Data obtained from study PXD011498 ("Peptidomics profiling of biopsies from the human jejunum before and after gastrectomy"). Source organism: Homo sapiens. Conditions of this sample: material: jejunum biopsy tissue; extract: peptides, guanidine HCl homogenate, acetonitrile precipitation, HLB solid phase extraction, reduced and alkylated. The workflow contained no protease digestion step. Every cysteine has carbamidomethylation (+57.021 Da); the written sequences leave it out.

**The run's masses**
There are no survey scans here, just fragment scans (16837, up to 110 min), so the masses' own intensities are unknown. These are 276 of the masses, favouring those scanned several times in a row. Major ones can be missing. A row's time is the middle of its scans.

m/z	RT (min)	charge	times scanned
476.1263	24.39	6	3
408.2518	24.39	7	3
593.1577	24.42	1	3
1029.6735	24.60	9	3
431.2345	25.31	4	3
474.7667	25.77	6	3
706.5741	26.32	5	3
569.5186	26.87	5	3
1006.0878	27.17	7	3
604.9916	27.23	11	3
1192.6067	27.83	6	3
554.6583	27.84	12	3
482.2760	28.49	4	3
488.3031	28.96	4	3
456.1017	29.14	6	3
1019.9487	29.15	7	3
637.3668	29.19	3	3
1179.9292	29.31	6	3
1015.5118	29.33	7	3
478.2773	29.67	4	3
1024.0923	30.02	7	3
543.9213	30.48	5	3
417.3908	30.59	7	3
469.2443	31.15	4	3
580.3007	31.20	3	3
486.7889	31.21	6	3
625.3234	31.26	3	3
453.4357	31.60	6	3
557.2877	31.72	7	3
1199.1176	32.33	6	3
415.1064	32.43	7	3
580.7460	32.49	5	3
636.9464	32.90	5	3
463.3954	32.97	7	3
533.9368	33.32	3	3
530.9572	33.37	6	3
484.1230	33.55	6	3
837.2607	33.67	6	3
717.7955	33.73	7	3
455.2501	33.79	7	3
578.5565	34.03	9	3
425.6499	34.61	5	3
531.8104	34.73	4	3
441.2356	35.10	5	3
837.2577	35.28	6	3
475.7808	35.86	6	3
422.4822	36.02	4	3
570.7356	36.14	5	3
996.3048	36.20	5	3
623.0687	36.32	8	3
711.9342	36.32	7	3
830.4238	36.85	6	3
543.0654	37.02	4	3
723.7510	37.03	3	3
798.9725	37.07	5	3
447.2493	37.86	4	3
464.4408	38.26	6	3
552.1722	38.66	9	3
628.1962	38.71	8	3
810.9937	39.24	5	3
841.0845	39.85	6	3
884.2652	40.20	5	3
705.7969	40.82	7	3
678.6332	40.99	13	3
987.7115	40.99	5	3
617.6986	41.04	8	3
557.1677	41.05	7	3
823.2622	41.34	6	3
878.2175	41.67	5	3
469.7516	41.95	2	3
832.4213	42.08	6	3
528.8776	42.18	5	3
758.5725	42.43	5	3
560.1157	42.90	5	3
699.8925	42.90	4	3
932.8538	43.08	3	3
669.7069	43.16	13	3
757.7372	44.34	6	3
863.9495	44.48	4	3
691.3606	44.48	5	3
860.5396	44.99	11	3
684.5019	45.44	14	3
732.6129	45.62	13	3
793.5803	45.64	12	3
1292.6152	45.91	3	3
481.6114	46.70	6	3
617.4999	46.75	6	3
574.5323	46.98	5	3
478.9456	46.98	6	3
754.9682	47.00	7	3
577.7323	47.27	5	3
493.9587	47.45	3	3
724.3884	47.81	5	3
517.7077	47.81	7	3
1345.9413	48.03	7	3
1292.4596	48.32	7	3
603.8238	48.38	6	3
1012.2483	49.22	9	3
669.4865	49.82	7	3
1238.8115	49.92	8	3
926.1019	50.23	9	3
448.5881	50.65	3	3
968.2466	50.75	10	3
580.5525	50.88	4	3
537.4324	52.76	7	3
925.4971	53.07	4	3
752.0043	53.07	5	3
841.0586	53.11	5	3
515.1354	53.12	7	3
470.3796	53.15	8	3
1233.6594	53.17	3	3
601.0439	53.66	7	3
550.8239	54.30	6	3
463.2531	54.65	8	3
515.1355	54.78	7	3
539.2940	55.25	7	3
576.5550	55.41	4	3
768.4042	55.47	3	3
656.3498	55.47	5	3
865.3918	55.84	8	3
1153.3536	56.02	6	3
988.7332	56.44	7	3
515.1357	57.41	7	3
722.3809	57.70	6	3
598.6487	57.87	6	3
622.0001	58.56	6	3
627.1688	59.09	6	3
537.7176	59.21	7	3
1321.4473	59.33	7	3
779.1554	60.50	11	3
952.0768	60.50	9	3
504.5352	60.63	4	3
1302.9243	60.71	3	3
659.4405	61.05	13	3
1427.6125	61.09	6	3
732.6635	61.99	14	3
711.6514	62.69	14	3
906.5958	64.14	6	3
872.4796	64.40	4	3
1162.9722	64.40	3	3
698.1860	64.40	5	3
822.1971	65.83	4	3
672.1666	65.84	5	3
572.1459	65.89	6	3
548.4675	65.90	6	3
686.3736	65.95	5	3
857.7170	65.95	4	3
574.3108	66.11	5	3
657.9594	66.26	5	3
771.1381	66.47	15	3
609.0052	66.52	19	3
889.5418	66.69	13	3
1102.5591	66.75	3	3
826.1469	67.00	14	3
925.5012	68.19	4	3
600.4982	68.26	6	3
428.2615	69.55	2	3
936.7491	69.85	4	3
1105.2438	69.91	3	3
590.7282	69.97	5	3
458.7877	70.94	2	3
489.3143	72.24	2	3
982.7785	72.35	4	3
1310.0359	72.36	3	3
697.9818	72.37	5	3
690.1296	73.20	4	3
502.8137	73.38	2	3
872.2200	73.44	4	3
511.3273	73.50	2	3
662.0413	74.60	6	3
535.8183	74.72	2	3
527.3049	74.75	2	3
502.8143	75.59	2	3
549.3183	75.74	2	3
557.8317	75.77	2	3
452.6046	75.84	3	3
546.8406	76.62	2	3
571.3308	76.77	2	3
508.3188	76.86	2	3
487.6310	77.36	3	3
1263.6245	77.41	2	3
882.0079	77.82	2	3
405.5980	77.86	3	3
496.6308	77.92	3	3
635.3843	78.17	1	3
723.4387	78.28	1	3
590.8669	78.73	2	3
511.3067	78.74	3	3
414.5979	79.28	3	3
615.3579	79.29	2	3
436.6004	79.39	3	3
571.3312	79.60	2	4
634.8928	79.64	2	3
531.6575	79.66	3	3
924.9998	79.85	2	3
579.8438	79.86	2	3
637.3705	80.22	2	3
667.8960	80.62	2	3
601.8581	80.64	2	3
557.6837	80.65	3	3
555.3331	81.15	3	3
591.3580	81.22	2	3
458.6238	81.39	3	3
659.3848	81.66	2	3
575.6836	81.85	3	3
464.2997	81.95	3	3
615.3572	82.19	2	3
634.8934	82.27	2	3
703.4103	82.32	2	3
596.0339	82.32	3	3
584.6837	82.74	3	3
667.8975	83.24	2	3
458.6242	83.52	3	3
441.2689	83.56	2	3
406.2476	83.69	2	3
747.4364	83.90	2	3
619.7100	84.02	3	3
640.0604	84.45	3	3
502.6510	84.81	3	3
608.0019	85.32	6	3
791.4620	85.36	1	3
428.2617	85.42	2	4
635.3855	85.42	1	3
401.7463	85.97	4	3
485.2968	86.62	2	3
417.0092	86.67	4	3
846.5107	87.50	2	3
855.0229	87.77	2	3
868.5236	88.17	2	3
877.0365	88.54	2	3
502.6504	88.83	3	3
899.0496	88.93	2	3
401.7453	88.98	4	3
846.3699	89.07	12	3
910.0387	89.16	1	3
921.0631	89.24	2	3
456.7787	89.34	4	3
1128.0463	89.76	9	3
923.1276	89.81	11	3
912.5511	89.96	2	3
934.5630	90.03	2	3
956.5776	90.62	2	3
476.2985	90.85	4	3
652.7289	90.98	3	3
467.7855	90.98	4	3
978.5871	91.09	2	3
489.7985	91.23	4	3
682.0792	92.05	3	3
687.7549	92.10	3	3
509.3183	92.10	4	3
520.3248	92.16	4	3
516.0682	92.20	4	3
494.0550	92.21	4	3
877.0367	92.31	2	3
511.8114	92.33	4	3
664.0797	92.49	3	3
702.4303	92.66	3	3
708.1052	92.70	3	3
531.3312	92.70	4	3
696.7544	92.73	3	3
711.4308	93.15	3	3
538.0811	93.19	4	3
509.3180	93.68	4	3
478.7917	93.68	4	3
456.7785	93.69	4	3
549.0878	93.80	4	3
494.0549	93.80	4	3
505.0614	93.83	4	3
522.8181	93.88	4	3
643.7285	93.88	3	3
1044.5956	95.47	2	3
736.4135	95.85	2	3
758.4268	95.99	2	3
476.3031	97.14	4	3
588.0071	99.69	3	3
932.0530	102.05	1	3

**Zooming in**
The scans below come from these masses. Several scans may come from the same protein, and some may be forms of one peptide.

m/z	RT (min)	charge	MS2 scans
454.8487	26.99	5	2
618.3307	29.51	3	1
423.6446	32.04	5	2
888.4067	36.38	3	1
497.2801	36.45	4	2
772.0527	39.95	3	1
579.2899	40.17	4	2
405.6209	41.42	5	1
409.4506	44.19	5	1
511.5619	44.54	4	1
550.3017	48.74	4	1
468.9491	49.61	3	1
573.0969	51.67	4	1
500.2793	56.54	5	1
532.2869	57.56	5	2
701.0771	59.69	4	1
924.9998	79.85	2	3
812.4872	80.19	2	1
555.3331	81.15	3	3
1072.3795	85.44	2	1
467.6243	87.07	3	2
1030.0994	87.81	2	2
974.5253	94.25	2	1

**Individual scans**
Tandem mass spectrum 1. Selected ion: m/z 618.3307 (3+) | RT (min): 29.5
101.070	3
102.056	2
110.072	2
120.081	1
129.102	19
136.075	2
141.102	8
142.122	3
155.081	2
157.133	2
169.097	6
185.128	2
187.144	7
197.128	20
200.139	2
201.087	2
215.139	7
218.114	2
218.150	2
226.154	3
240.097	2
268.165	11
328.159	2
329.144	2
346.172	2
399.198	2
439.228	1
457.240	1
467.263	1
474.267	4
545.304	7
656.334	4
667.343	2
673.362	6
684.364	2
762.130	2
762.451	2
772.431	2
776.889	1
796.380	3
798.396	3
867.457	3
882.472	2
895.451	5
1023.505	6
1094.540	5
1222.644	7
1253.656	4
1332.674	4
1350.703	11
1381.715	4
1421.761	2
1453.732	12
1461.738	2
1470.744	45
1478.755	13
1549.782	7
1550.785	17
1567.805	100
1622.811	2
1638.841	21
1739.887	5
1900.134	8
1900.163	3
Ranked matches: {"LTAPPGSKEAEVQAKQQA": 0.99}
Source protein: Adapter SH3BGRL (SH3BGRL, O75368)
Annotated peaks: 101.07 [imm. Q]; 102.06 [imm. E]; 141.10 [AP-28 internal]; 155.08 [PG internal]; 169.10 [AP internal]; 187.14 [a2]; 197.13 [b2-18]; 200.14 [AK internal]; 201.09 [y2-17]; 215.14 [b2]; 218.11 [y2]; 268.17 [b3-18]; 328.16 [y3-18]; 329.14 [y3-17]; 346.17 [y3]; 457.24 [y4-17]; 467.26 [PPGSK internal]; 474.27 [y4]; 545.30 [y5]; 656.33 [y6-17]; 673.36 [y6]; 772.43 [y7]; 882.47 [b17^2]; 1453.73 [y14-17]; 1470.74 [y14]; 1549.78 [y15-18]; 1550.79 [y15-17]; 1567.81 [y15]; 1638.84 [y16]; 1739.89 [y17]

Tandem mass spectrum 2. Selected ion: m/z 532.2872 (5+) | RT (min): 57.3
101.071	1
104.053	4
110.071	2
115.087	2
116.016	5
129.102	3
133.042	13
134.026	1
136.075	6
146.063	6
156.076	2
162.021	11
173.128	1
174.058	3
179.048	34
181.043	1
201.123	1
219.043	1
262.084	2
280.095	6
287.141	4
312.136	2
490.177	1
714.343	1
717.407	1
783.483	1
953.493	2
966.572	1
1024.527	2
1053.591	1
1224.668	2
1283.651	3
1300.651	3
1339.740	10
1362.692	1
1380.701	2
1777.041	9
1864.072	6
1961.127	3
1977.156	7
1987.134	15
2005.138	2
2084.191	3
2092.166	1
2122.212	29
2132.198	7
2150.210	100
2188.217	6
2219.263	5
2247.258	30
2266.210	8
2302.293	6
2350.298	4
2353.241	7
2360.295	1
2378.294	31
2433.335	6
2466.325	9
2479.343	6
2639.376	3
Ranked matches: {"(ac)-MLSPKDILRKDLKLVHGYPMTC": 0.90}
Source protein: Sulfotransferase 1B1 (SULT1B1, O43704)
Annotated peaks: 104.05 [imm. M]; 110.07 [imm. H]; 133.04 [imm. C(cam)]; 136.08 [imm. Y]; 146.06 [a1]; 173.13 [LS-28 internal]; 174.06 [b1]; 179.05 [y1]; 201.12 [LS internal]; 262.08 [y2-18]; 280.10 [y2]; 287.14 [b2]; 490.18 [y4-18]; 714.34 [b6]; 717.41 [b18^3]; 1300.65 [y11-18]; 1339.74 [b11]; 1987.13 [b17]; 2122.21 [a18]; 2132.20 [b18-18]; 2150.21 [b18]; 2219.26 [a19]; 2247.26 [b19]; 2266.21 [y19-18]; 2350.30 [a20]; 2353.24 [y20-18]; 2360.30 [b20-18]; 2378.29 [b20]; 2466.33 [y21-18]; 2479.34 [b21]

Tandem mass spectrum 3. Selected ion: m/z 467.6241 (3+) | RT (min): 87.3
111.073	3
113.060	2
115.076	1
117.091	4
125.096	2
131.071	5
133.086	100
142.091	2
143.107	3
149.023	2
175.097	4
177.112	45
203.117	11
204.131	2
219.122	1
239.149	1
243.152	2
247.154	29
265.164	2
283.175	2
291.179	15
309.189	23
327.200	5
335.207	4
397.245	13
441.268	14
Ranked matches: unassigned

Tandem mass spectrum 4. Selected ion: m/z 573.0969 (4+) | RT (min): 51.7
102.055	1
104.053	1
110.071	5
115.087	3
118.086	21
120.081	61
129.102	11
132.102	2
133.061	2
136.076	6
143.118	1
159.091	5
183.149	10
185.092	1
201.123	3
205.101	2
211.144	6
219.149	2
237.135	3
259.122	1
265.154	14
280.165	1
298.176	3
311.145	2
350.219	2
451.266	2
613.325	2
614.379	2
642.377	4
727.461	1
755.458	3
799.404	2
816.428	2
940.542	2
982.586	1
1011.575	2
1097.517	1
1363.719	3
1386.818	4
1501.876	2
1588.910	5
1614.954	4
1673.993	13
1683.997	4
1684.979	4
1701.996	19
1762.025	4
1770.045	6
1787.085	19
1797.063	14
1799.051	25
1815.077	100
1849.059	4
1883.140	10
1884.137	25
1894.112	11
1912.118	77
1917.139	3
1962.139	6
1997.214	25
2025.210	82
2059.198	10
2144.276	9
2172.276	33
Ranked matches: {"MLRQIIGQAKKHPSLIPLFV": 0.99}
Source protein: Cytochrome c oxidase subunit NDUFA4 (NDUFA4, O00483)
Annotated peaks: 104.05 [imm. M]; 110.07 [imm. H]; 118.09 [y1]; 120.08 [imm. F]; 183.15 [IP-28 internal]; 185.09 [PS internal]; 201.12 [b3^2]; 211.14 [IP internal]; 265.15 [y2]; 280.17 [PSL-18 internal]; 298.18 [PSL internal]; 614.38 [a5]; 642.38 [b5]; 727.46 [a6]; 755.46 [b6]; 940.54 [b8]; 1011.58 [b9]; 1386.82 [b12-18]; 1501.88 [b13]; 1588.91 [b14]; 1673.99 [a15]; 1684.00 [b15-18]; 1684.98 [b15-17]; 1702.00 [b15]; 1787.09 [a16]; 1797.06 [b16-18]; 1815.08 [b16]; 1884.14 [a17]; 1894.11 [b17-18]; 1912.12 [b17]; 1997.21 [a18]; 2025.21 [b18]; 2144.28 [a19]; 2172.28 [b19]

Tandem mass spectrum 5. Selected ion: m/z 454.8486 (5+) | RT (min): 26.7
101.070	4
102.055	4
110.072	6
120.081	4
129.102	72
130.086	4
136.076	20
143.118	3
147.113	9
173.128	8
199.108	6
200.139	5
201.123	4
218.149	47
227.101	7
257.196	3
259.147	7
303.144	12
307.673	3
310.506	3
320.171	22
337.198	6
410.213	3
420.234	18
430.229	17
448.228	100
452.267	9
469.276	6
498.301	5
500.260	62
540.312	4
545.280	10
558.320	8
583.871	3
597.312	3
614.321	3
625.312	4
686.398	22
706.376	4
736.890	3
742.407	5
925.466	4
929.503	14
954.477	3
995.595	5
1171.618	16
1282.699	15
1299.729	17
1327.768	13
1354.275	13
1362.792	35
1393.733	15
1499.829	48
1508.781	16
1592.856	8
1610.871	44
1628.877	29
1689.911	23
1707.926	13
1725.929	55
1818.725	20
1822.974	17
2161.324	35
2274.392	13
Ranked matches: {"YRQPPESLKLEAGDKKPDAK": 0.99}
Source protein: NADH dehydrogenase [ubiquinone] iron-sulfur protein 3, mitochondrial (NDUFS3, O75489)
Annotated peaks: 101.07 [imm. Q]; 102.06 [imm. E]; 129.10 [y1-18]; 130.09 [y1-17]; 136.08 [imm. Y]; 147.11 [y1]; 199.11 [PE-28 internal]; 200.14 [y2-18]; 201.12 [y2-17]; 218.15 [y2]; 227.10 [PE internal]; 257.20 [KK internal]; 303.14 [b2-17]; 310.51 [y9^3]; 320.17 [b2]; 420.23 [a3]; 430.23 [y4]; 448.23 [b3]; 469.28 [DKKP internal]; 540.31 [y5-18]; 545.28 [b4]; 558.32 [y5]; 625.31 [b5-17]; 929.50 [y9]; 954.48 [b8-17]; 1171.62 [y11]; 1282.70 [y12-17]; 1299.73 [y12]; 1499.83 [y14]; 1610.87 [y15-18]; 1628.88 [y15]; 1707.93 [y16-18]; 1725.93 [y16]; 1822.97 [y17]

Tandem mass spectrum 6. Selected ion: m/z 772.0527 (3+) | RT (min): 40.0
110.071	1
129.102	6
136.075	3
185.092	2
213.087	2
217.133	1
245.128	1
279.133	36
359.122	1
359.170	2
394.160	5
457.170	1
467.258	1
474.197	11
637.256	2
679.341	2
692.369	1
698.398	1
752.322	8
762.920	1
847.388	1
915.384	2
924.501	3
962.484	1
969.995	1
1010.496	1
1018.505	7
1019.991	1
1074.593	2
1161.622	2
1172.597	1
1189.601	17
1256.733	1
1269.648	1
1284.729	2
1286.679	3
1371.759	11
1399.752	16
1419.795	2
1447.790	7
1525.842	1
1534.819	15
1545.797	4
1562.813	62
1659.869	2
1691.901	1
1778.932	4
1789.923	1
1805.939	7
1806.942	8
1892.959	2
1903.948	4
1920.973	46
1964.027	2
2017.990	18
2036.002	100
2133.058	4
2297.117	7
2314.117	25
Ranked matches: {"DGKRVPRDAGHPLYPFNDPY": 0.99}
Source protein: Aldo-keto reductase family 1 member A1 (AKR1A1, P14550)
Annotated peaks: 110.07 [imm. H]; 136.08 [imm. Y]; 185.09 [DP-28 internal]; 213.09 [DP internal]; 217.13 [PF-28 internal]; 245.13 [PF internal]; 279.13 [y2]; 359.17 [PFN internal]; 394.16 [y3]; 474.20 [PFND internal]; 637.26 [y5-18]; 752.32 [y6]; 915.38 [y7]; 924.50 [b8]; 1018.51 [b18^2]; 1172.60 [b11-17]; 1269.65 [b12-17]; 1286.68 [b12]; 1371.76 [a13]; 1399.75 [b13]; 1534.82 [a14]; 1545.80 [b14-17]; 1562.81 [b14]; 1659.87 [b15]; 1778.93 [a16]; 1789.92 [b16-17]; 1806.94 [b16]; 1903.95 [b17-17]; 1920.97 [b17]; 2017.99 [b18-18]; 2036.00 [b18]; 2133.06 [b19]; 2314.12 [parent]

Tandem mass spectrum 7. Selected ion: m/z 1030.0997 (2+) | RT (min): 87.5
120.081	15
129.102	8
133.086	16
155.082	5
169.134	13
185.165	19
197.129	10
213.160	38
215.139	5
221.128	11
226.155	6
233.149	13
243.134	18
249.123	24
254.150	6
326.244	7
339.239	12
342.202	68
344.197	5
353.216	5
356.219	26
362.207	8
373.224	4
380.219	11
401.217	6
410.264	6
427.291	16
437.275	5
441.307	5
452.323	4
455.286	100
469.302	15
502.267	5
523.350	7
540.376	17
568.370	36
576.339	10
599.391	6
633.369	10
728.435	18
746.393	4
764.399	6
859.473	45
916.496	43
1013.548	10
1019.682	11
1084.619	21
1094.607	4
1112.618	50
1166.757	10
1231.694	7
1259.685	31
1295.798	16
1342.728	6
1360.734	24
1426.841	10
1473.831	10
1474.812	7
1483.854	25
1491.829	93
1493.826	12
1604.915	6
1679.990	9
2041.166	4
Ranked matches: {"VLELIPLKIFEMGPVFTL": 0.99}
Source protein: Cytochrome c oxidase subunit 2 (MT-CO2, P00403)
Annotated peaks: 120.08 [imm. F]; 155.08 [GP internal]; 169.13 [PV-28 internal]; 185.17 [a2]; 197.13 [PV internal]; 213.16 [b2]; 215.14 [y2-18]; 221.13 [FT-28 internal]; 233.15 [y2]; 243.13 [LE internal]; 249.12 [FT internal]; 254.15 [GPV internal]; 339.24 [PLK internal]; 342.20 [b3]; 344.20 [PVF internal]; 356.22 [LEL internal]; 362.21 [y3-18]; 380.22 [y3]; 401.22 [GPVF internal]; 427.29 [a4]; 437.28 [b4-18]; 452.32 [IPLK internal]; 455.29 [b4]; 469.30 [LELI internal]; 540.38 [a5]; 568.37 [b5]; 576.34 [y5]; 599.39 [PLKIF internal]; 728.44 [PLKIFE internal]; 746.39 [y7-18]; 764.40 [y7]; 1019.68 [b9]; 1166.76 [b10]; 1295.80 [b11]; 1426.84 [b12]; 1473.83 [y13-18]; 1474.81 [y13-17]; 1483.85 [b13]; 1491.83 [y13]; 1604.92 [y14]; 1679.99 [b15]

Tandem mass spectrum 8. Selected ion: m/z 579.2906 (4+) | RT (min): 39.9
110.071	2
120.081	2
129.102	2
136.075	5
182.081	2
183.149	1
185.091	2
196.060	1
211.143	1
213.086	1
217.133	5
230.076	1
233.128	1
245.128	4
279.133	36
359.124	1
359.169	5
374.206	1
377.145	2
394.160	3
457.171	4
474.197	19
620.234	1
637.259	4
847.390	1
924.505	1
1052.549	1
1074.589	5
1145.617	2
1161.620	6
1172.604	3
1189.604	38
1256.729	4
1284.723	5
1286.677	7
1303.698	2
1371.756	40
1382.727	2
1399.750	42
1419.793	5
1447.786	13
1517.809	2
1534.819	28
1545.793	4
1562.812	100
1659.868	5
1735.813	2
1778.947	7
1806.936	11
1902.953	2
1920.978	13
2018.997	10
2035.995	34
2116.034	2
The same neutral mass as scan 6, at another charge and at about the same time. Recurring here: scan 6's b13, b14, b15, b16, b17, b18, y2 and y3.
Ranked matches: {"DGKRVPRDAGHPLYPFNDPY": 0.99}
Source protein: Aldo-keto reductase family 1 member A1 (AKR1A1, P14550)
Annotated peaks: 110.07 [imm. H]; 120.08 [imm. F]; 136.08 [imm. Y]; 182.08 [y1]; 183.15 [PL-28 internal]; 185.09 [DP-28 internal]; 211.14 [PL internal]; 213.09 [DP internal]; 217.13 [PF-28 internal]; 230.08 [ND internal]; 245.13 [PF internal]; 279.13 [y2]; 359.17 [PFN internal]; 374.21 [PLY internal]; 377.15 [FND internal]; 394.16 [y3]; 474.20 [PFND internal]; 637.26 [y5-18]; 924.51 [b8]; 1052.55 [b10]; 1286.68 [b12]; 1371.76 [a13]; 1382.73 [b13-17]; 1399.75 [b13]; 1534.82 [a14]; 1545.79 [b14-17]; 1562.81 [b14]; 1659.87 [b15]; 1778.95 [a16]; 1806.94 [b16]; 1902.95 [b17-18]; 1920.98 [b17]; 2036.00 [b18]; 2116.03 [b19-17]

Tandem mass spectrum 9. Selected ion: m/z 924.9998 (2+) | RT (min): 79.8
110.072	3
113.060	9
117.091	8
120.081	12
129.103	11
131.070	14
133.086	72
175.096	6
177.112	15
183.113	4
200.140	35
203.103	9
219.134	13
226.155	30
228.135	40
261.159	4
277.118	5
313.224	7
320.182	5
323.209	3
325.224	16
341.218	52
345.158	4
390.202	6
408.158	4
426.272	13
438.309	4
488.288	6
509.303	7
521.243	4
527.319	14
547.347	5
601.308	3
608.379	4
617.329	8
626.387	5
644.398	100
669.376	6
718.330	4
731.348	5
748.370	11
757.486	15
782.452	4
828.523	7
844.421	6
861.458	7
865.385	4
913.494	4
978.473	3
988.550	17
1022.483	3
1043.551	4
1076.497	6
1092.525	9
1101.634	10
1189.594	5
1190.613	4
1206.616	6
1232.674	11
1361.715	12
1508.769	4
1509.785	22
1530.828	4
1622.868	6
Ranked matches: {"NLLFEMLCALPKVTTV": 0.99}
Source protein: Guanidino acid hydrolase, mitochondrial (AGMAT, Q9BSE5)
Annotated peaks: 120.08 [imm. F]; 200.14 [a2]; 203.10 [TT internal]; 219.13 [y2]; 226.16 [PK internal]; 228.14 [b2]; 261.16 [LF internal]; 277.12 [FE internal]; 313.22 [a3]; 320.18 [y3]; 323.21 [b3-18]; 325.22 [PKV internal]; 341.22 [b3]; 345.16 [LCA internal]; 390.20 [LFE internal]; 408.16 [FEM internal]; 426.27 [PKVT internal]; 438.31 [LPKV internal]; 488.29 [b4]; 521.24 [LFEM internal]; 527.32 [PKVTT internal]; 547.35 [y5]; 617.33 [b5]; 626.39 [y6-18]; 644.40 [y6]; 731.35 [b6-17]; 748.37 [b6]; 757.49 [y7]; 828.52 [y8]; 844.42 [b7-17]; 861.46 [b7]; 988.55 [y9]; 1092.53 [b9]; 1101.63 [y10]; 1232.67 [y11]; 1361.72 [y12]

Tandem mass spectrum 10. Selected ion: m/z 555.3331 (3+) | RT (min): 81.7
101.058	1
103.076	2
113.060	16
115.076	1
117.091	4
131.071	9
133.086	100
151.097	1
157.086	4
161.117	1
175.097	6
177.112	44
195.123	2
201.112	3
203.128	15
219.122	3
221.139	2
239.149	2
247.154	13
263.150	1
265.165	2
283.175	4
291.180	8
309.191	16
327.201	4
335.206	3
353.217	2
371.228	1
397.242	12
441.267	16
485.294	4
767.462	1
Ranked matches: no peptide assigned

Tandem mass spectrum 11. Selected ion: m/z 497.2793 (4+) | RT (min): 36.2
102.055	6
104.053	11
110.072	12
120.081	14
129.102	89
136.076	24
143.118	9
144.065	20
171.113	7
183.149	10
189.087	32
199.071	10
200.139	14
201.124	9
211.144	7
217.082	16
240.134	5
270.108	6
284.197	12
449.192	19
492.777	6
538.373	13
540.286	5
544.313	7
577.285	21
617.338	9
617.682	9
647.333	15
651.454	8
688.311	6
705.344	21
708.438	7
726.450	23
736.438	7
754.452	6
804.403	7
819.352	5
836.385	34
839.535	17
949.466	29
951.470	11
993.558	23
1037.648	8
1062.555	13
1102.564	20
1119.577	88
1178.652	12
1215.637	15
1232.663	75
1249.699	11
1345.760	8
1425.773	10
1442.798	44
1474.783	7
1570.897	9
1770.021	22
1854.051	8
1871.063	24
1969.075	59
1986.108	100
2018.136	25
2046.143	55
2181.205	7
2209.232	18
Ranked matches: {"DTAKKPIIGILMQKCRN": 0.99}
Source protein: Gamma-glutamyl hydrolase (GGH, Q92820)
Annotated peaks: 104.05 [imm. M]; 143.12 [IG-28 internal]; 171.11 [IG internal]; 183.15 [PI-28 internal]; 189.09 [a2]; 199.07 [b2-18]; 200.14 [AK internal]; 211.14 [PI internal]; 217.08 [b2]; 270.11 [b3-18]; 284.20 [IIG internal]; 449.19 [y3]; 492.78 [parent-18^4]; 544.31 [b5]; 577.29 [y4]; 688.31 [y5-17]; 705.34 [y5]; 726.45 [a7]; 736.44 [b7-18]; 754.45 [b7]; 819.35 [y6-17]; 836.39 [y6]; 949.47 [y7]; 993.56 [parent^2]; 1037.65 [b10]; 1062.56 [y8]; 1102.56 [y9-17]; 1119.58 [y9]; 1215.64 [y10-17]; 1232.66 [y10]; 1345.76 [y11]; 1425.77 [y12-17]; 1442.80 [y12]; 1570.90 [y13]; 1770.02 [y15]; 1854.05 [b16]; 1871.06 [y16]; 1986.11 [parent]

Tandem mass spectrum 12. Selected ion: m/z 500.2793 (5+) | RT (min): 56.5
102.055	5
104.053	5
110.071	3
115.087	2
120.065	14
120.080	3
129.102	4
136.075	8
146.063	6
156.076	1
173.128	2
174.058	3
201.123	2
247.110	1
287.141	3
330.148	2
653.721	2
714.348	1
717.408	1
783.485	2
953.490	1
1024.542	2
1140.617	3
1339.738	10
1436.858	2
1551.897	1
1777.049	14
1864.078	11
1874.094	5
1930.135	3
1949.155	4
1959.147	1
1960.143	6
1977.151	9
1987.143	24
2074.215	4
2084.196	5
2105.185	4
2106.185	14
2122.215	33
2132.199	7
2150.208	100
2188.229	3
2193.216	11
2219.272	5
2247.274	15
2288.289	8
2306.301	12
Relative to scan 2, this peptide measures about 160.04 Da lighter. Recurring here: that scan's b1, b2, b6, b11, b17, b18, b18^3 and b19.
Ranked matches: {"(ac)-MLSPKDILRKDLKLVHGYPMT": 0.90}
Source protein: Sulfotransferase 1B1 (SULT1B1, O43704)
Annotated peaks: 102.06 [y1-18]; 104.05 [imm. M]; 110.07 [imm. H]; 120.07 [y1]; 136.08 [imm. Y]; 146.06 [a1]; 173.13 [LS-28 internal]; 174.06 [b1]; 201.12 [LS internal]; 287.14 [b2]; 330.15 [y3-18]; 714.35 [b6]; 717.41 [b18^3]; 1140.62 [y10-18]; 1339.74 [b11]; 1930.14 [b16]; 1959.15 [a17]; 1987.14 [b17]; 2106.19 [y18-18]; 2122.22 [a18]; 2132.20 [b18-18]; 2150.21 [b18]; 2193.22 [y19-18]; 2219.27 [a19]; 2247.27 [b19]; 2306.30 [y20-18]

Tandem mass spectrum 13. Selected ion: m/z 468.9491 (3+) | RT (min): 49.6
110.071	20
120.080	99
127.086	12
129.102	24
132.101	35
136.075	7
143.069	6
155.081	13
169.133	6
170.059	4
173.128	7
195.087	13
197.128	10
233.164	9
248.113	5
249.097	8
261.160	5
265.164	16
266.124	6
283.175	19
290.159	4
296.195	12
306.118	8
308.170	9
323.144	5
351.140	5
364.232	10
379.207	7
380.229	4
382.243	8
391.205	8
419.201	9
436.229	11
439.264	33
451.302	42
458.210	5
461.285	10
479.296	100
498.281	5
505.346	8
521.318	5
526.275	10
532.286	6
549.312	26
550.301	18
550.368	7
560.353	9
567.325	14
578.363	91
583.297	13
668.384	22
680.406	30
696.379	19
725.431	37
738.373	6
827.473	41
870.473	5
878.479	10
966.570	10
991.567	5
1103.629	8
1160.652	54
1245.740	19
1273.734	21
Ranked matches: {"GPKPVVFLQHGLL": 0.99}
Source protein: Lysosomal acid lipase/cholesteryl ester hydrolase (LIPA, P38571)
Annotated peaks: 110.07 [imm. H]; 120.08 [imm. F]; 127.09 [a2]; 132.10 [y1]; 155.08 [b2]; 169.13 [PV-28 internal]; 195.09 [HG internal]; 197.13 [PV internal]; 233.16 [FL-28 internal]; 261.16 [FL internal]; 265.16 [b3-18]; 266.12 [QH internal]; 283.18 [b3]; 296.20 [PVV internal]; 308.17 [HGL internal]; 323.14 [QHG internal]; 379.21 [LQH internal]; 380.23 [b4]; 436.23 [LQHG internal]; 439.26 [y4]; 451.30 [a5]; 461.29 [b5-18]; 479.30 [b5]; 526.28 [FLQH internal]; 550.30 [y5-17]; 550.37 [a6]; 560.35 [b6-18]; 567.33 [y5]; 578.36 [b6]; 680.41 [y6]; 725.43 [b7]; 827.47 [y7]; 966.57 [b9]; 1103.63 [b10]; 1160.65 [b11]; 1245.74 [a12]; 1273.73 [b12]

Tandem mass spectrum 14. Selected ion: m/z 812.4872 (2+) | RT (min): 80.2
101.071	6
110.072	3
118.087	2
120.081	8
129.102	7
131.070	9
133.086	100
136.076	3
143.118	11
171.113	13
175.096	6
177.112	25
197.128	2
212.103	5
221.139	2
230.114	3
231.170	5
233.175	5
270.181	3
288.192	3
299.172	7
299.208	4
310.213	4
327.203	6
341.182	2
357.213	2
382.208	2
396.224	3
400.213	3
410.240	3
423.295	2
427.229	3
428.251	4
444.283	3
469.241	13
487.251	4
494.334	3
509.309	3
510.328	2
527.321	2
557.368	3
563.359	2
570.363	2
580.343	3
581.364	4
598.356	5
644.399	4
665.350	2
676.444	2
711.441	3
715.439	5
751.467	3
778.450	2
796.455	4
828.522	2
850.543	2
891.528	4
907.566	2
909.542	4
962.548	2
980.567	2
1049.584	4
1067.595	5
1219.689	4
Ranked matches: {"GIQTSPVLLASLGVGLV": 0.99}
Source protein: NADH-cytochrome b5 reductase 1 (CYB5R1, Q9UHQ9)
Annotated peaks: 101.07 [imm. Q]; 118.09 [y1]; 143.12 [a2]; 171.11 [b2]; 231.17 [y2]; 270.18 [y3-18]; 288.19 [y3]; 299.17 [b3]; 310.21 [PVL internal]; 327.20 [LGVG internal]; 357.21 [SLGV internal]; 382.21 [b4-18]; 400.21 [b4]; 423.30 [PVLL internal]; 444.28 [y5]; 469.24 [b5-18]; 487.25 [b5]; 494.33 [PVLLA internal]; 557.37 [y6]; 581.36 [PVLLAS internal]; 644.40 [y7]; 715.44 [y8]; 778.45 [b8-18]; 796.46 [b8]; 828.52 [y9]; 891.53 [b9-18]; 909.54 [b9]; 980.57 [b10]; 1219.69 [b13-18]

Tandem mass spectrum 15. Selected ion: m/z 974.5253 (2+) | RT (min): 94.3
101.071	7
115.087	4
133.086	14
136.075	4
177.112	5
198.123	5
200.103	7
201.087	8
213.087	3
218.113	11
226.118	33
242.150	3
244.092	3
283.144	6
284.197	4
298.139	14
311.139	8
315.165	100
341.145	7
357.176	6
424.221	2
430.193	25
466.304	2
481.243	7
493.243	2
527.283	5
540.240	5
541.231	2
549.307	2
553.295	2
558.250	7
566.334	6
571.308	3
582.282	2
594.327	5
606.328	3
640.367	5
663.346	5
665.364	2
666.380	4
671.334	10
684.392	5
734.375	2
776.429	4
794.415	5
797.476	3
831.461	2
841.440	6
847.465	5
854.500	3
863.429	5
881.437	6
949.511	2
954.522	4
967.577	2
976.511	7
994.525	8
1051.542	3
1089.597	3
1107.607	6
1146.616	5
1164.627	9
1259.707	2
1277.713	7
Ranked matches: {"YFLGIAESLLGLLQDPQA": 0.99}
Source protein: Mitochondrial glutamate carrier 1 (SLC25A22, Q9H936)
Annotated peaks: 101.07 [imm. Q]; 136.08 [imm. Y]; 198.12 [PQ-28 internal]; 200.10 [y2-18]; 201.09 [y2-17]; 213.09 [DP internal]; 218.11 [y2]; 226.12 [PQ internal]; 242.15 [LQ internal]; 244.09 [QD internal]; 283.14 [a2]; 284.20 [LGI internal]; 298.14 [y3-17]; 311.14 [b2]; 315.17 [y3]; 341.15 [QDP internal]; 357.18 [LQD internal]; 424.22 [b3]; 430.19 [y4]; 481.24 [b4]; 540.24 [y5-18]; 558.25 [y5]; 566.33 [a5]; 594.33 [b5]; 665.36 [b6]; 671.33 [y6]; 841.44 [y8]; 863.43 [b8-18]; 881.44 [b8]; 954.52 [y9]; 976.51 [b9-18]; 994.53 [b9]; 1089.60 [b10-18]; 1107.61 [b10]; 1146.62 [b11-18]; 1164.63 [b11]; 1259.71 [b12-18]; 1277.71 [b12]

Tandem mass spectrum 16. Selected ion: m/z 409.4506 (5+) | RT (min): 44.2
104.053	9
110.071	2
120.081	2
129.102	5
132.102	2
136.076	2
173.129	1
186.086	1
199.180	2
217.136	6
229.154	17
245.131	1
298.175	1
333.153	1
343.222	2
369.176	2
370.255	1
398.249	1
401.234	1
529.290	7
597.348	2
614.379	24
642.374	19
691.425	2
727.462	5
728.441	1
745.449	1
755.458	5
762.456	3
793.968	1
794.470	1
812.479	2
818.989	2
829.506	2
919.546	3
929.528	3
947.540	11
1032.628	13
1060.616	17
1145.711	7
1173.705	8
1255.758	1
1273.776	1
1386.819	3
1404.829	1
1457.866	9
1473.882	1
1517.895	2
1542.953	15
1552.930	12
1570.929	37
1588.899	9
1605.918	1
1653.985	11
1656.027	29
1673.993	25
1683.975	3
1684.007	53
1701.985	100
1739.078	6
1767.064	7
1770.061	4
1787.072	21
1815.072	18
Relative to scan 4, the neutral mass is about 246.14 Da lighter. The peaks in common include scan 4's b5, b6, b14, b15 and b16.
Ranked matches: {"MLRQIIGQAKKHPSLIPL": 0.99}
Source protein: Cytochrome c oxidase subunit NDUFA4 (NDUFA4, O00483)
Annotated peaks: 104.05 [imm. M]; 110.07 [imm. H]; 132.10 [y1]; 186.09 [GQ internal]; 217.14 [a2]; 229.15 [y2]; 245.13 [b2]; 298.18 [PSL internal]; 398.25 [LRQ internal]; 401.23 [b3]; 529.29 [b4]; 614.38 [a5]; 642.37 [b5]; 727.46 [a6]; 755.46 [b6]; 794.47 [b7-18]; 812.48 [b7]; 1386.82 [b12-18]; 1404.83 [b12]; 1588.90 [b14]; 1673.99 [a15]; 1683.98 [b15-18]; 1701.99 [b15]; 1787.07 [a16]; 1815.07 [b16]

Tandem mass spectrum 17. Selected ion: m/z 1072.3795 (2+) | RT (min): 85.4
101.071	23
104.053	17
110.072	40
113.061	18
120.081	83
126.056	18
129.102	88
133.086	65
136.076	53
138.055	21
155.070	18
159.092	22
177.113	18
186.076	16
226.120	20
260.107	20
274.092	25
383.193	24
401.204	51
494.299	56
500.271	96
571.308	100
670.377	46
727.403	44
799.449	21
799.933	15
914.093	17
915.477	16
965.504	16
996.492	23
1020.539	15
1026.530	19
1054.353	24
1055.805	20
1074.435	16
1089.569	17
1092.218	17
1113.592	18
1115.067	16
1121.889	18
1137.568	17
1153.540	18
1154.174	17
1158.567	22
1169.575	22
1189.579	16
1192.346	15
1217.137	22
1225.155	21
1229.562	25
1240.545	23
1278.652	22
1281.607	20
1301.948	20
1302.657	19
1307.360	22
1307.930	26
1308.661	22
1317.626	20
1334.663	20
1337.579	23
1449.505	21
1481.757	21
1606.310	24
Ranked matches: no reliable match

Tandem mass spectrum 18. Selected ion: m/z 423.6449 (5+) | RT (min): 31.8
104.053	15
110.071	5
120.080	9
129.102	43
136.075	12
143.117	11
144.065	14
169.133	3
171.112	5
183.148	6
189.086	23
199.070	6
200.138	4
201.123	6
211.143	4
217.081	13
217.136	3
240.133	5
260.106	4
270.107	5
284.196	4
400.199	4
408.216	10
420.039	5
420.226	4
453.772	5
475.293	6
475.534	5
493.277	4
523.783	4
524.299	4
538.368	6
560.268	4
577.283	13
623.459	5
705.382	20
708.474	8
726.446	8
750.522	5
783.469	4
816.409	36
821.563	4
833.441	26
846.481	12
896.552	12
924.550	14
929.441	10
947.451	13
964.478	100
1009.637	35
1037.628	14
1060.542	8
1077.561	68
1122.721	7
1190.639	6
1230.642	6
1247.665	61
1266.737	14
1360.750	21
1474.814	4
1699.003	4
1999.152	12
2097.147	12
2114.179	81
Relative to scan 11, the neutral mass is about 128.10 Da heavier. The peaks in common include that scan's b2 and b10. Moved by the same mass: that scan's y3 to 577.28 (y4 here), y4 to 705.38 (y5 here), y5 to 833.44 (y6 here), y6 to 964.48 (y7 here), y7 to 1077.56 (y8 here).
Ranked matches: {"DTAKKPIIGILMQKCRNK": 0.99}
Source protein: Gamma-glutamyl hydrolase (GGH, Q92820)
Annotated peaks: 104.05 [imm. M]; 129.10 [y1-18]; 143.12 [IG-28 internal]; 171.11 [IG internal]; 183.15 [PI-28 internal]; 189.09 [a2]; 199.07 [b2-18]; 200.14 [AK internal]; 211.14 [PI internal]; 217.08 [b2]; 260.11 [MQ internal]; 270.11 [b3-18]; 284.20 [IIG internal]; 420.04 [parent-18^5]; 453.77 [b9-18^2]; 524.30 [y13^3]; 560.27 [y4-17]; 577.28 [y4]; 705.38 [y5]; 816.41 [y6-17]; 833.44 [y6]; 896.55 [a9]; 924.55 [b9]; 947.45 [y7-17]; 964.48 [y7]; 1009.64 [a10]; 1037.63 [b10]; 1060.54 [y8-17]; 1077.56 [y8]; 1190.64 [y9]; 1230.64 [y10-17]; 1247.67 [y10]; 1360.75 [y11]; 1699.00 [y14]; 1999.15 [y17]; 2114.18 [parent]

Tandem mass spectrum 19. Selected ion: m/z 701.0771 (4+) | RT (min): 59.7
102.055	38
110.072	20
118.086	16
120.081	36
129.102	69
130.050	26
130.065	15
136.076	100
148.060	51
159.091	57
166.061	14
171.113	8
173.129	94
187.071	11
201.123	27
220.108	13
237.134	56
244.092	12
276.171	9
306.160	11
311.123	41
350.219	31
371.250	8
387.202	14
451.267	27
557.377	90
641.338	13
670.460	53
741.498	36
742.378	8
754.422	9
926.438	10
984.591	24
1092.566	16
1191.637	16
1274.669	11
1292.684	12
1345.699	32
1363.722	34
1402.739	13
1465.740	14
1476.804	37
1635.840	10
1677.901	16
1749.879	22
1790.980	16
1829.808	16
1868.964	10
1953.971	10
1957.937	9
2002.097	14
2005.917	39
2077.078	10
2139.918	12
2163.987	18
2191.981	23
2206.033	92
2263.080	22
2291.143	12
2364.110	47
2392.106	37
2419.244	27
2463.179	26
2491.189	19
Ranked matches: {"SLWFKPEELVDYKSCAHDWVYE": 0.90}
Source protein: Nucleoside diphosphate kinase B (NME2, P22392)
Annotated peaks: 102.06 [imm. E]; 110.07 [imm. H]; 120.08 [imm. F]; 130.05 [y1-18]; 136.08 [imm. Y]; 148.06 [y1]; 159.09 [imm. W]; 173.13 [a2]; 201.12 [b2]; 311.12 [y2]; 387.20 [b3]; 1635.84 [b13]; 2139.92 [y17]; 2206.03 [b18]; 2364.11 [a19]; 2392.11 [b19]; 2463.18 [a20]; 2491.19 [b20]

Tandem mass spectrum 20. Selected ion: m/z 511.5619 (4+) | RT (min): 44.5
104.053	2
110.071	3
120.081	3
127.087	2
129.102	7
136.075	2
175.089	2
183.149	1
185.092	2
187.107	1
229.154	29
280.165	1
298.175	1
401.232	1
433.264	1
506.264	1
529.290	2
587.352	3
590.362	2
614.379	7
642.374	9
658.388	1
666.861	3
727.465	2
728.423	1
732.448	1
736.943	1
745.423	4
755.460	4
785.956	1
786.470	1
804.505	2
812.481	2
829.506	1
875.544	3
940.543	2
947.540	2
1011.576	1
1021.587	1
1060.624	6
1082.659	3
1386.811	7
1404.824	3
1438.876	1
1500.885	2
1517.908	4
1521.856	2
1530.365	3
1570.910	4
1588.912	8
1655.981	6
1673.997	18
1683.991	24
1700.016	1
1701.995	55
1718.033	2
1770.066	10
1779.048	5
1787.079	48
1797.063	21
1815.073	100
The same neutral mass as scan 16, in a different charge state and at about the same time. Shared peaks include that scan's b5, b6, b7, b12, b14, b15, b16 and y2.
Ranked matches: {"MLRQIIGQAKKHPSLIPL": 0.99}
Source protein: Cytochrome c oxidase subunit NDUFA4 (NDUFA4, O00483)
Annotated peaks: 104.05 [imm. M]; 110.07 [imm. H]; 185.09 [PS internal]; 229.15 [y2]; 280.17 [PSL-18 internal]; 298.18 [PSL internal]; 401.23 [b3]; 529.29 [b4]; 614.38 [a5]; 642.37 [b5]; 727.47 [a6]; 755.46 [b6]; 785.96 [b14-18^2]; 812.48 [b7]; 940.54 [b8]; 1011.58 [b9]; 1386.81 [b12-18]; 1404.82 [b12]; 1570.91 [b14-18]; 1588.91 [b14]; 1674.00 [a15]; 1683.99 [b15-18]; 1702.00 [b15]; 1787.08 [a16]; 1797.06 [b16-18]; 1815.07 [b16]

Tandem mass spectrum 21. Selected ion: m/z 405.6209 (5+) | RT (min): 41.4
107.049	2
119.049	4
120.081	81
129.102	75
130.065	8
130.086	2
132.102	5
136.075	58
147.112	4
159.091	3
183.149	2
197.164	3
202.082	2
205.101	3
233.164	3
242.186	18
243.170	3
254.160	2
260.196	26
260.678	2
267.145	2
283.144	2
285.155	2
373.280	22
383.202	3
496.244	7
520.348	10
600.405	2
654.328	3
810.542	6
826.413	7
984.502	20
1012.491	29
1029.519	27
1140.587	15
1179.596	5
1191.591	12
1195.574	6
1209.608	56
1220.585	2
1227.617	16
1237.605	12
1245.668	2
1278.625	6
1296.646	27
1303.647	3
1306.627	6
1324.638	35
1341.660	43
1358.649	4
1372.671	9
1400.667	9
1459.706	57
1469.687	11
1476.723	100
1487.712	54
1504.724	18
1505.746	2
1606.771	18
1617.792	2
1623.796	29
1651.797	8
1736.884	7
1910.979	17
Ranked matches: {"PREDRATWKSNYFLKI": 0.99}
Source protein: Putative ribosomal protein uL10-like (RPLP0P6, Q8NHW5) (or a close relative)
Annotated peaks: 120.08 [imm. F]; 132.10 [y1]; 136.08 [imm. Y]; 159.09 [imm. W]; 202.08 [SN internal]; 242.19 [y2-18]; 243.17 [y2-17]; 254.16 [b2]; 260.20 [y2]; 260.68 [y4^2]; 373.28 [y3]; 383.20 [b3]; 520.35 [y4]; 654.33 [b5]; 826.41 [b7]; 984.50 [a8]; 1012.49 [b8]; 1140.59 [b9]; 1209.61 [b10-18]; 1227.62 [b10]; 1324.64 [b11-17]; 1341.66 [b11]; 1476.72 [a12]; 1504.72 [b12]; 1623.80 [a13]; 1651.80 [b13]

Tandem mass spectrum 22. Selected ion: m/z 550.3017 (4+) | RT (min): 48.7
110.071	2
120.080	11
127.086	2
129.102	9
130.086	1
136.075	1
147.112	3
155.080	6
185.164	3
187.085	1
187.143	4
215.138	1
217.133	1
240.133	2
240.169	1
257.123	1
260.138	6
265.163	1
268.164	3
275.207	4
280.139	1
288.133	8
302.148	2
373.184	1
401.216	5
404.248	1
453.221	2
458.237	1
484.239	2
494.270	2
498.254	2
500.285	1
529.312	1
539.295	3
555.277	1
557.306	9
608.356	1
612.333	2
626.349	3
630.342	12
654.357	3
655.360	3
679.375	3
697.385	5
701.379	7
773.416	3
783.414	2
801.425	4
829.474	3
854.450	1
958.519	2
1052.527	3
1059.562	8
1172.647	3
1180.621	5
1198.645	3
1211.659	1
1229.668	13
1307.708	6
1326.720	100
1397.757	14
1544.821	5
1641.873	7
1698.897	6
Ranked matches: {"TWLVGPFAPGITEKAPEEKK": 0.99}
Source protein: Perilipin-3 (PLIN3, O60664)
Annotated peaks: 120.08 [imm. F]; 127.09 [GP-28 internal]; 129.10 [y1-18]; 130.09 [y1-17]; 147.11 [y1]; 155.08 [GP internal]; 187.14 [IT-28 internal]; 215.14 [IT internal]; 260.14 [a2]; 268.16 [PGI internal]; 275.21 [y2]; 288.13 [b2]; 302.15 [GPF internal]; 373.18 [GPFA internal]; 401.22 [b3]; 404.25 [y3]; 484.24 [PEEK internal]; 498.25 [PGITE internal]; 500.29 [b4]; 529.31 [a5]; 539.30 [b5-18]; 557.31 [b5]; 612.33 [y5-18]; 626.35 [PGITEK internal]; 630.34 [y5]; 654.36 [b6]; 701.38 [y6]; 783.41 [b7-18]; 801.43 [b7]; 829.47 [y7]; 854.45 [b8-18]; 958.52 [y8]; 1059.56 [y9]; 1172.65 [y10]; 1211.66 [y11-18]; 1229.67 [y11]; 1326.72 [y12]; 1397.76 [y13]; 1544.82 [y14]; 1641.87 [y15]; 1698.90 [y16]

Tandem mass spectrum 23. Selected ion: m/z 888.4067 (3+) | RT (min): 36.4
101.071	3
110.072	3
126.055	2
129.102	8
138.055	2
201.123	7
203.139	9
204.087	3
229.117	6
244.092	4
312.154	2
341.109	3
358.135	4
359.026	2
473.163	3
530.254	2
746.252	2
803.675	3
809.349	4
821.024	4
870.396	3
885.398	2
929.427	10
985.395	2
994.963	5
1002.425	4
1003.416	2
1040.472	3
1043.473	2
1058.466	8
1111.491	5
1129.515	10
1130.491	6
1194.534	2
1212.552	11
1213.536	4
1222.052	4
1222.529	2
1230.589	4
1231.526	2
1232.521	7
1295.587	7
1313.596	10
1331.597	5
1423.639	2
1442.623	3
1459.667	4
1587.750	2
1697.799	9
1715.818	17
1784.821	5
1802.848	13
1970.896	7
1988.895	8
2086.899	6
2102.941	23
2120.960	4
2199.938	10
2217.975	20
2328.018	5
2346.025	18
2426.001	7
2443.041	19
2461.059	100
Ranked matches: {"ESLQERADEATTQKQSGEDNQDLA": 0.99}
Source protein: Defensin alpha 5 (DEFA5, Q01523)
Annotated peaks: 101.07 [imm. Q]; 201.12 [SL internal]; 203.14 [y2]; 229.12 [DL internal]; 244.09 [QD internal]; 312.15 [b3-18]; 358.14 [DNQ internal]; 473.16 [DNQD internal]; 929.43 [b8]; 994.96 [b18^2]; 1040.47 [b9-18]; 1043.47 [b19-18^2]; 1058.47 [b9]; 1111.49 [b10-18]; 1129.52 [b10]; 1212.55 [b11-18]; 1213.54 [b11-17]; 1222.05 [b22-18^2]; 1222.53 [b22-17^2]; 1313.60 [b12-18]; 1331.60 [b12]; 1442.62 [b13-17]; 1459.67 [b13]; 1587.75 [b14]; 1697.80 [b15-18]; 1715.82 [b15]; 1784.82 [b16-18]; 1802.85 [b16]; 1970.90 [b18-18]; 1988.90 [b18]; 2086.90 [b19-17]; 2199.94 [b20-18]; 2217.98 [b20]; 2328.02 [b21-18]; 2346.03 [b21]; 2443.04 [b22-18]; 2461.06 [b22]

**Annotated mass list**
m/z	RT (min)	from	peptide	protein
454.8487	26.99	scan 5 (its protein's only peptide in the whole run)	YRQPPESLKLEAGDKKPDAK	NDUFS3 (rests on one peptide)
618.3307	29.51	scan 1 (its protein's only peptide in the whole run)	LTAPPGSKEAEVQAKQQA	SH3BGRL (rests on one peptide)
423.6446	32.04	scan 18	DTAKKPIIGILMQKCRNK	GGH
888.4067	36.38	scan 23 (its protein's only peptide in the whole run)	ESLQERADEATTQKQSGEDNQDLA	DEFA5 (rests on one peptide)
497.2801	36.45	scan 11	DTAKKPIIGILMQKCRN	GGH
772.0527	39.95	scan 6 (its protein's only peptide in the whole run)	DGKRVPRDAGHPLYPFNDPY	AKR1A1 (rests on one peptide)
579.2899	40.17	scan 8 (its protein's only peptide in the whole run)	DGKRVPRDAGHPLYPFNDPY	AKR1A1 (rests on one peptide)
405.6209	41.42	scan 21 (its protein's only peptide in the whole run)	PREDRATWKSNYFLKI	RPLP0P6 (or a close relative) (rests on one peptide)
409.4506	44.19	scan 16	MLRQIIGQAKKHPSLIPL	NDUFA4
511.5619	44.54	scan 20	MLRQIIGQAKKHPSLIPL	NDUFA4
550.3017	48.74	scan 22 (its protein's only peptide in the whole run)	TWLVGPFAPGITEKAPEEKK	PLIN3 (rests on one peptide)
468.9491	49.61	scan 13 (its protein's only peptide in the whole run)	GPKPVVFLQHGLL	LIPA (rests on one peptide)
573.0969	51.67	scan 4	MLRQIIGQAKKHPSLIPLFV	NDUFA4
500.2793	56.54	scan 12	(ac)-MLSPKDILRKDLKLVHGYPMT	SULT1B1
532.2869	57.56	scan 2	(ac)-MLSPKDILRKDLKLVHGYPMTC	SULT1B1
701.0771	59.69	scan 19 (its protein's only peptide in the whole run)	SLWFKPEELVDYKSCAHDWVYE	NME2 (rests on one peptide)
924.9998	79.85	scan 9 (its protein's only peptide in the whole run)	NLLFEMLCALPKVTTV	AGMAT (rests on one peptide)
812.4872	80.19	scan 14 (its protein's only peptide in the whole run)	GIQTSPVLLASLGVGLV	CYB5R1 (rests on one peptide)
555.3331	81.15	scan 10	unknown	-
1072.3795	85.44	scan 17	unknown	-
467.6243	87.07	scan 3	unknown	-
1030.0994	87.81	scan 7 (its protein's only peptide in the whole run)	VLELIPLKIFEMGPVFTL	MT-CO2 (rests on one peptide)
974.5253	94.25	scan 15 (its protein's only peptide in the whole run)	YFLGIAESLLGLLQDPQA	SLC25A22 (rests on one peptide)

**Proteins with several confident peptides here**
- Scans 2 and 12: 2 peptides of Sulfotransferase 1B1 (SULT1B1, O43704). These scans cover residues 1-22 of its 296 residues.
- Scans 4, 16 and 20: 2 peptides of Cytochrome c oxidase subunit NDUFA4 (NDUFA4, O00483). These scans cover residues 1-20 of its 81 residues.
- Scans 11 and 18: 2 peptides of Gamma-glutamyl hydrolase (GGH, Q92820). These scans cover residues 29-46 of its 318 residues.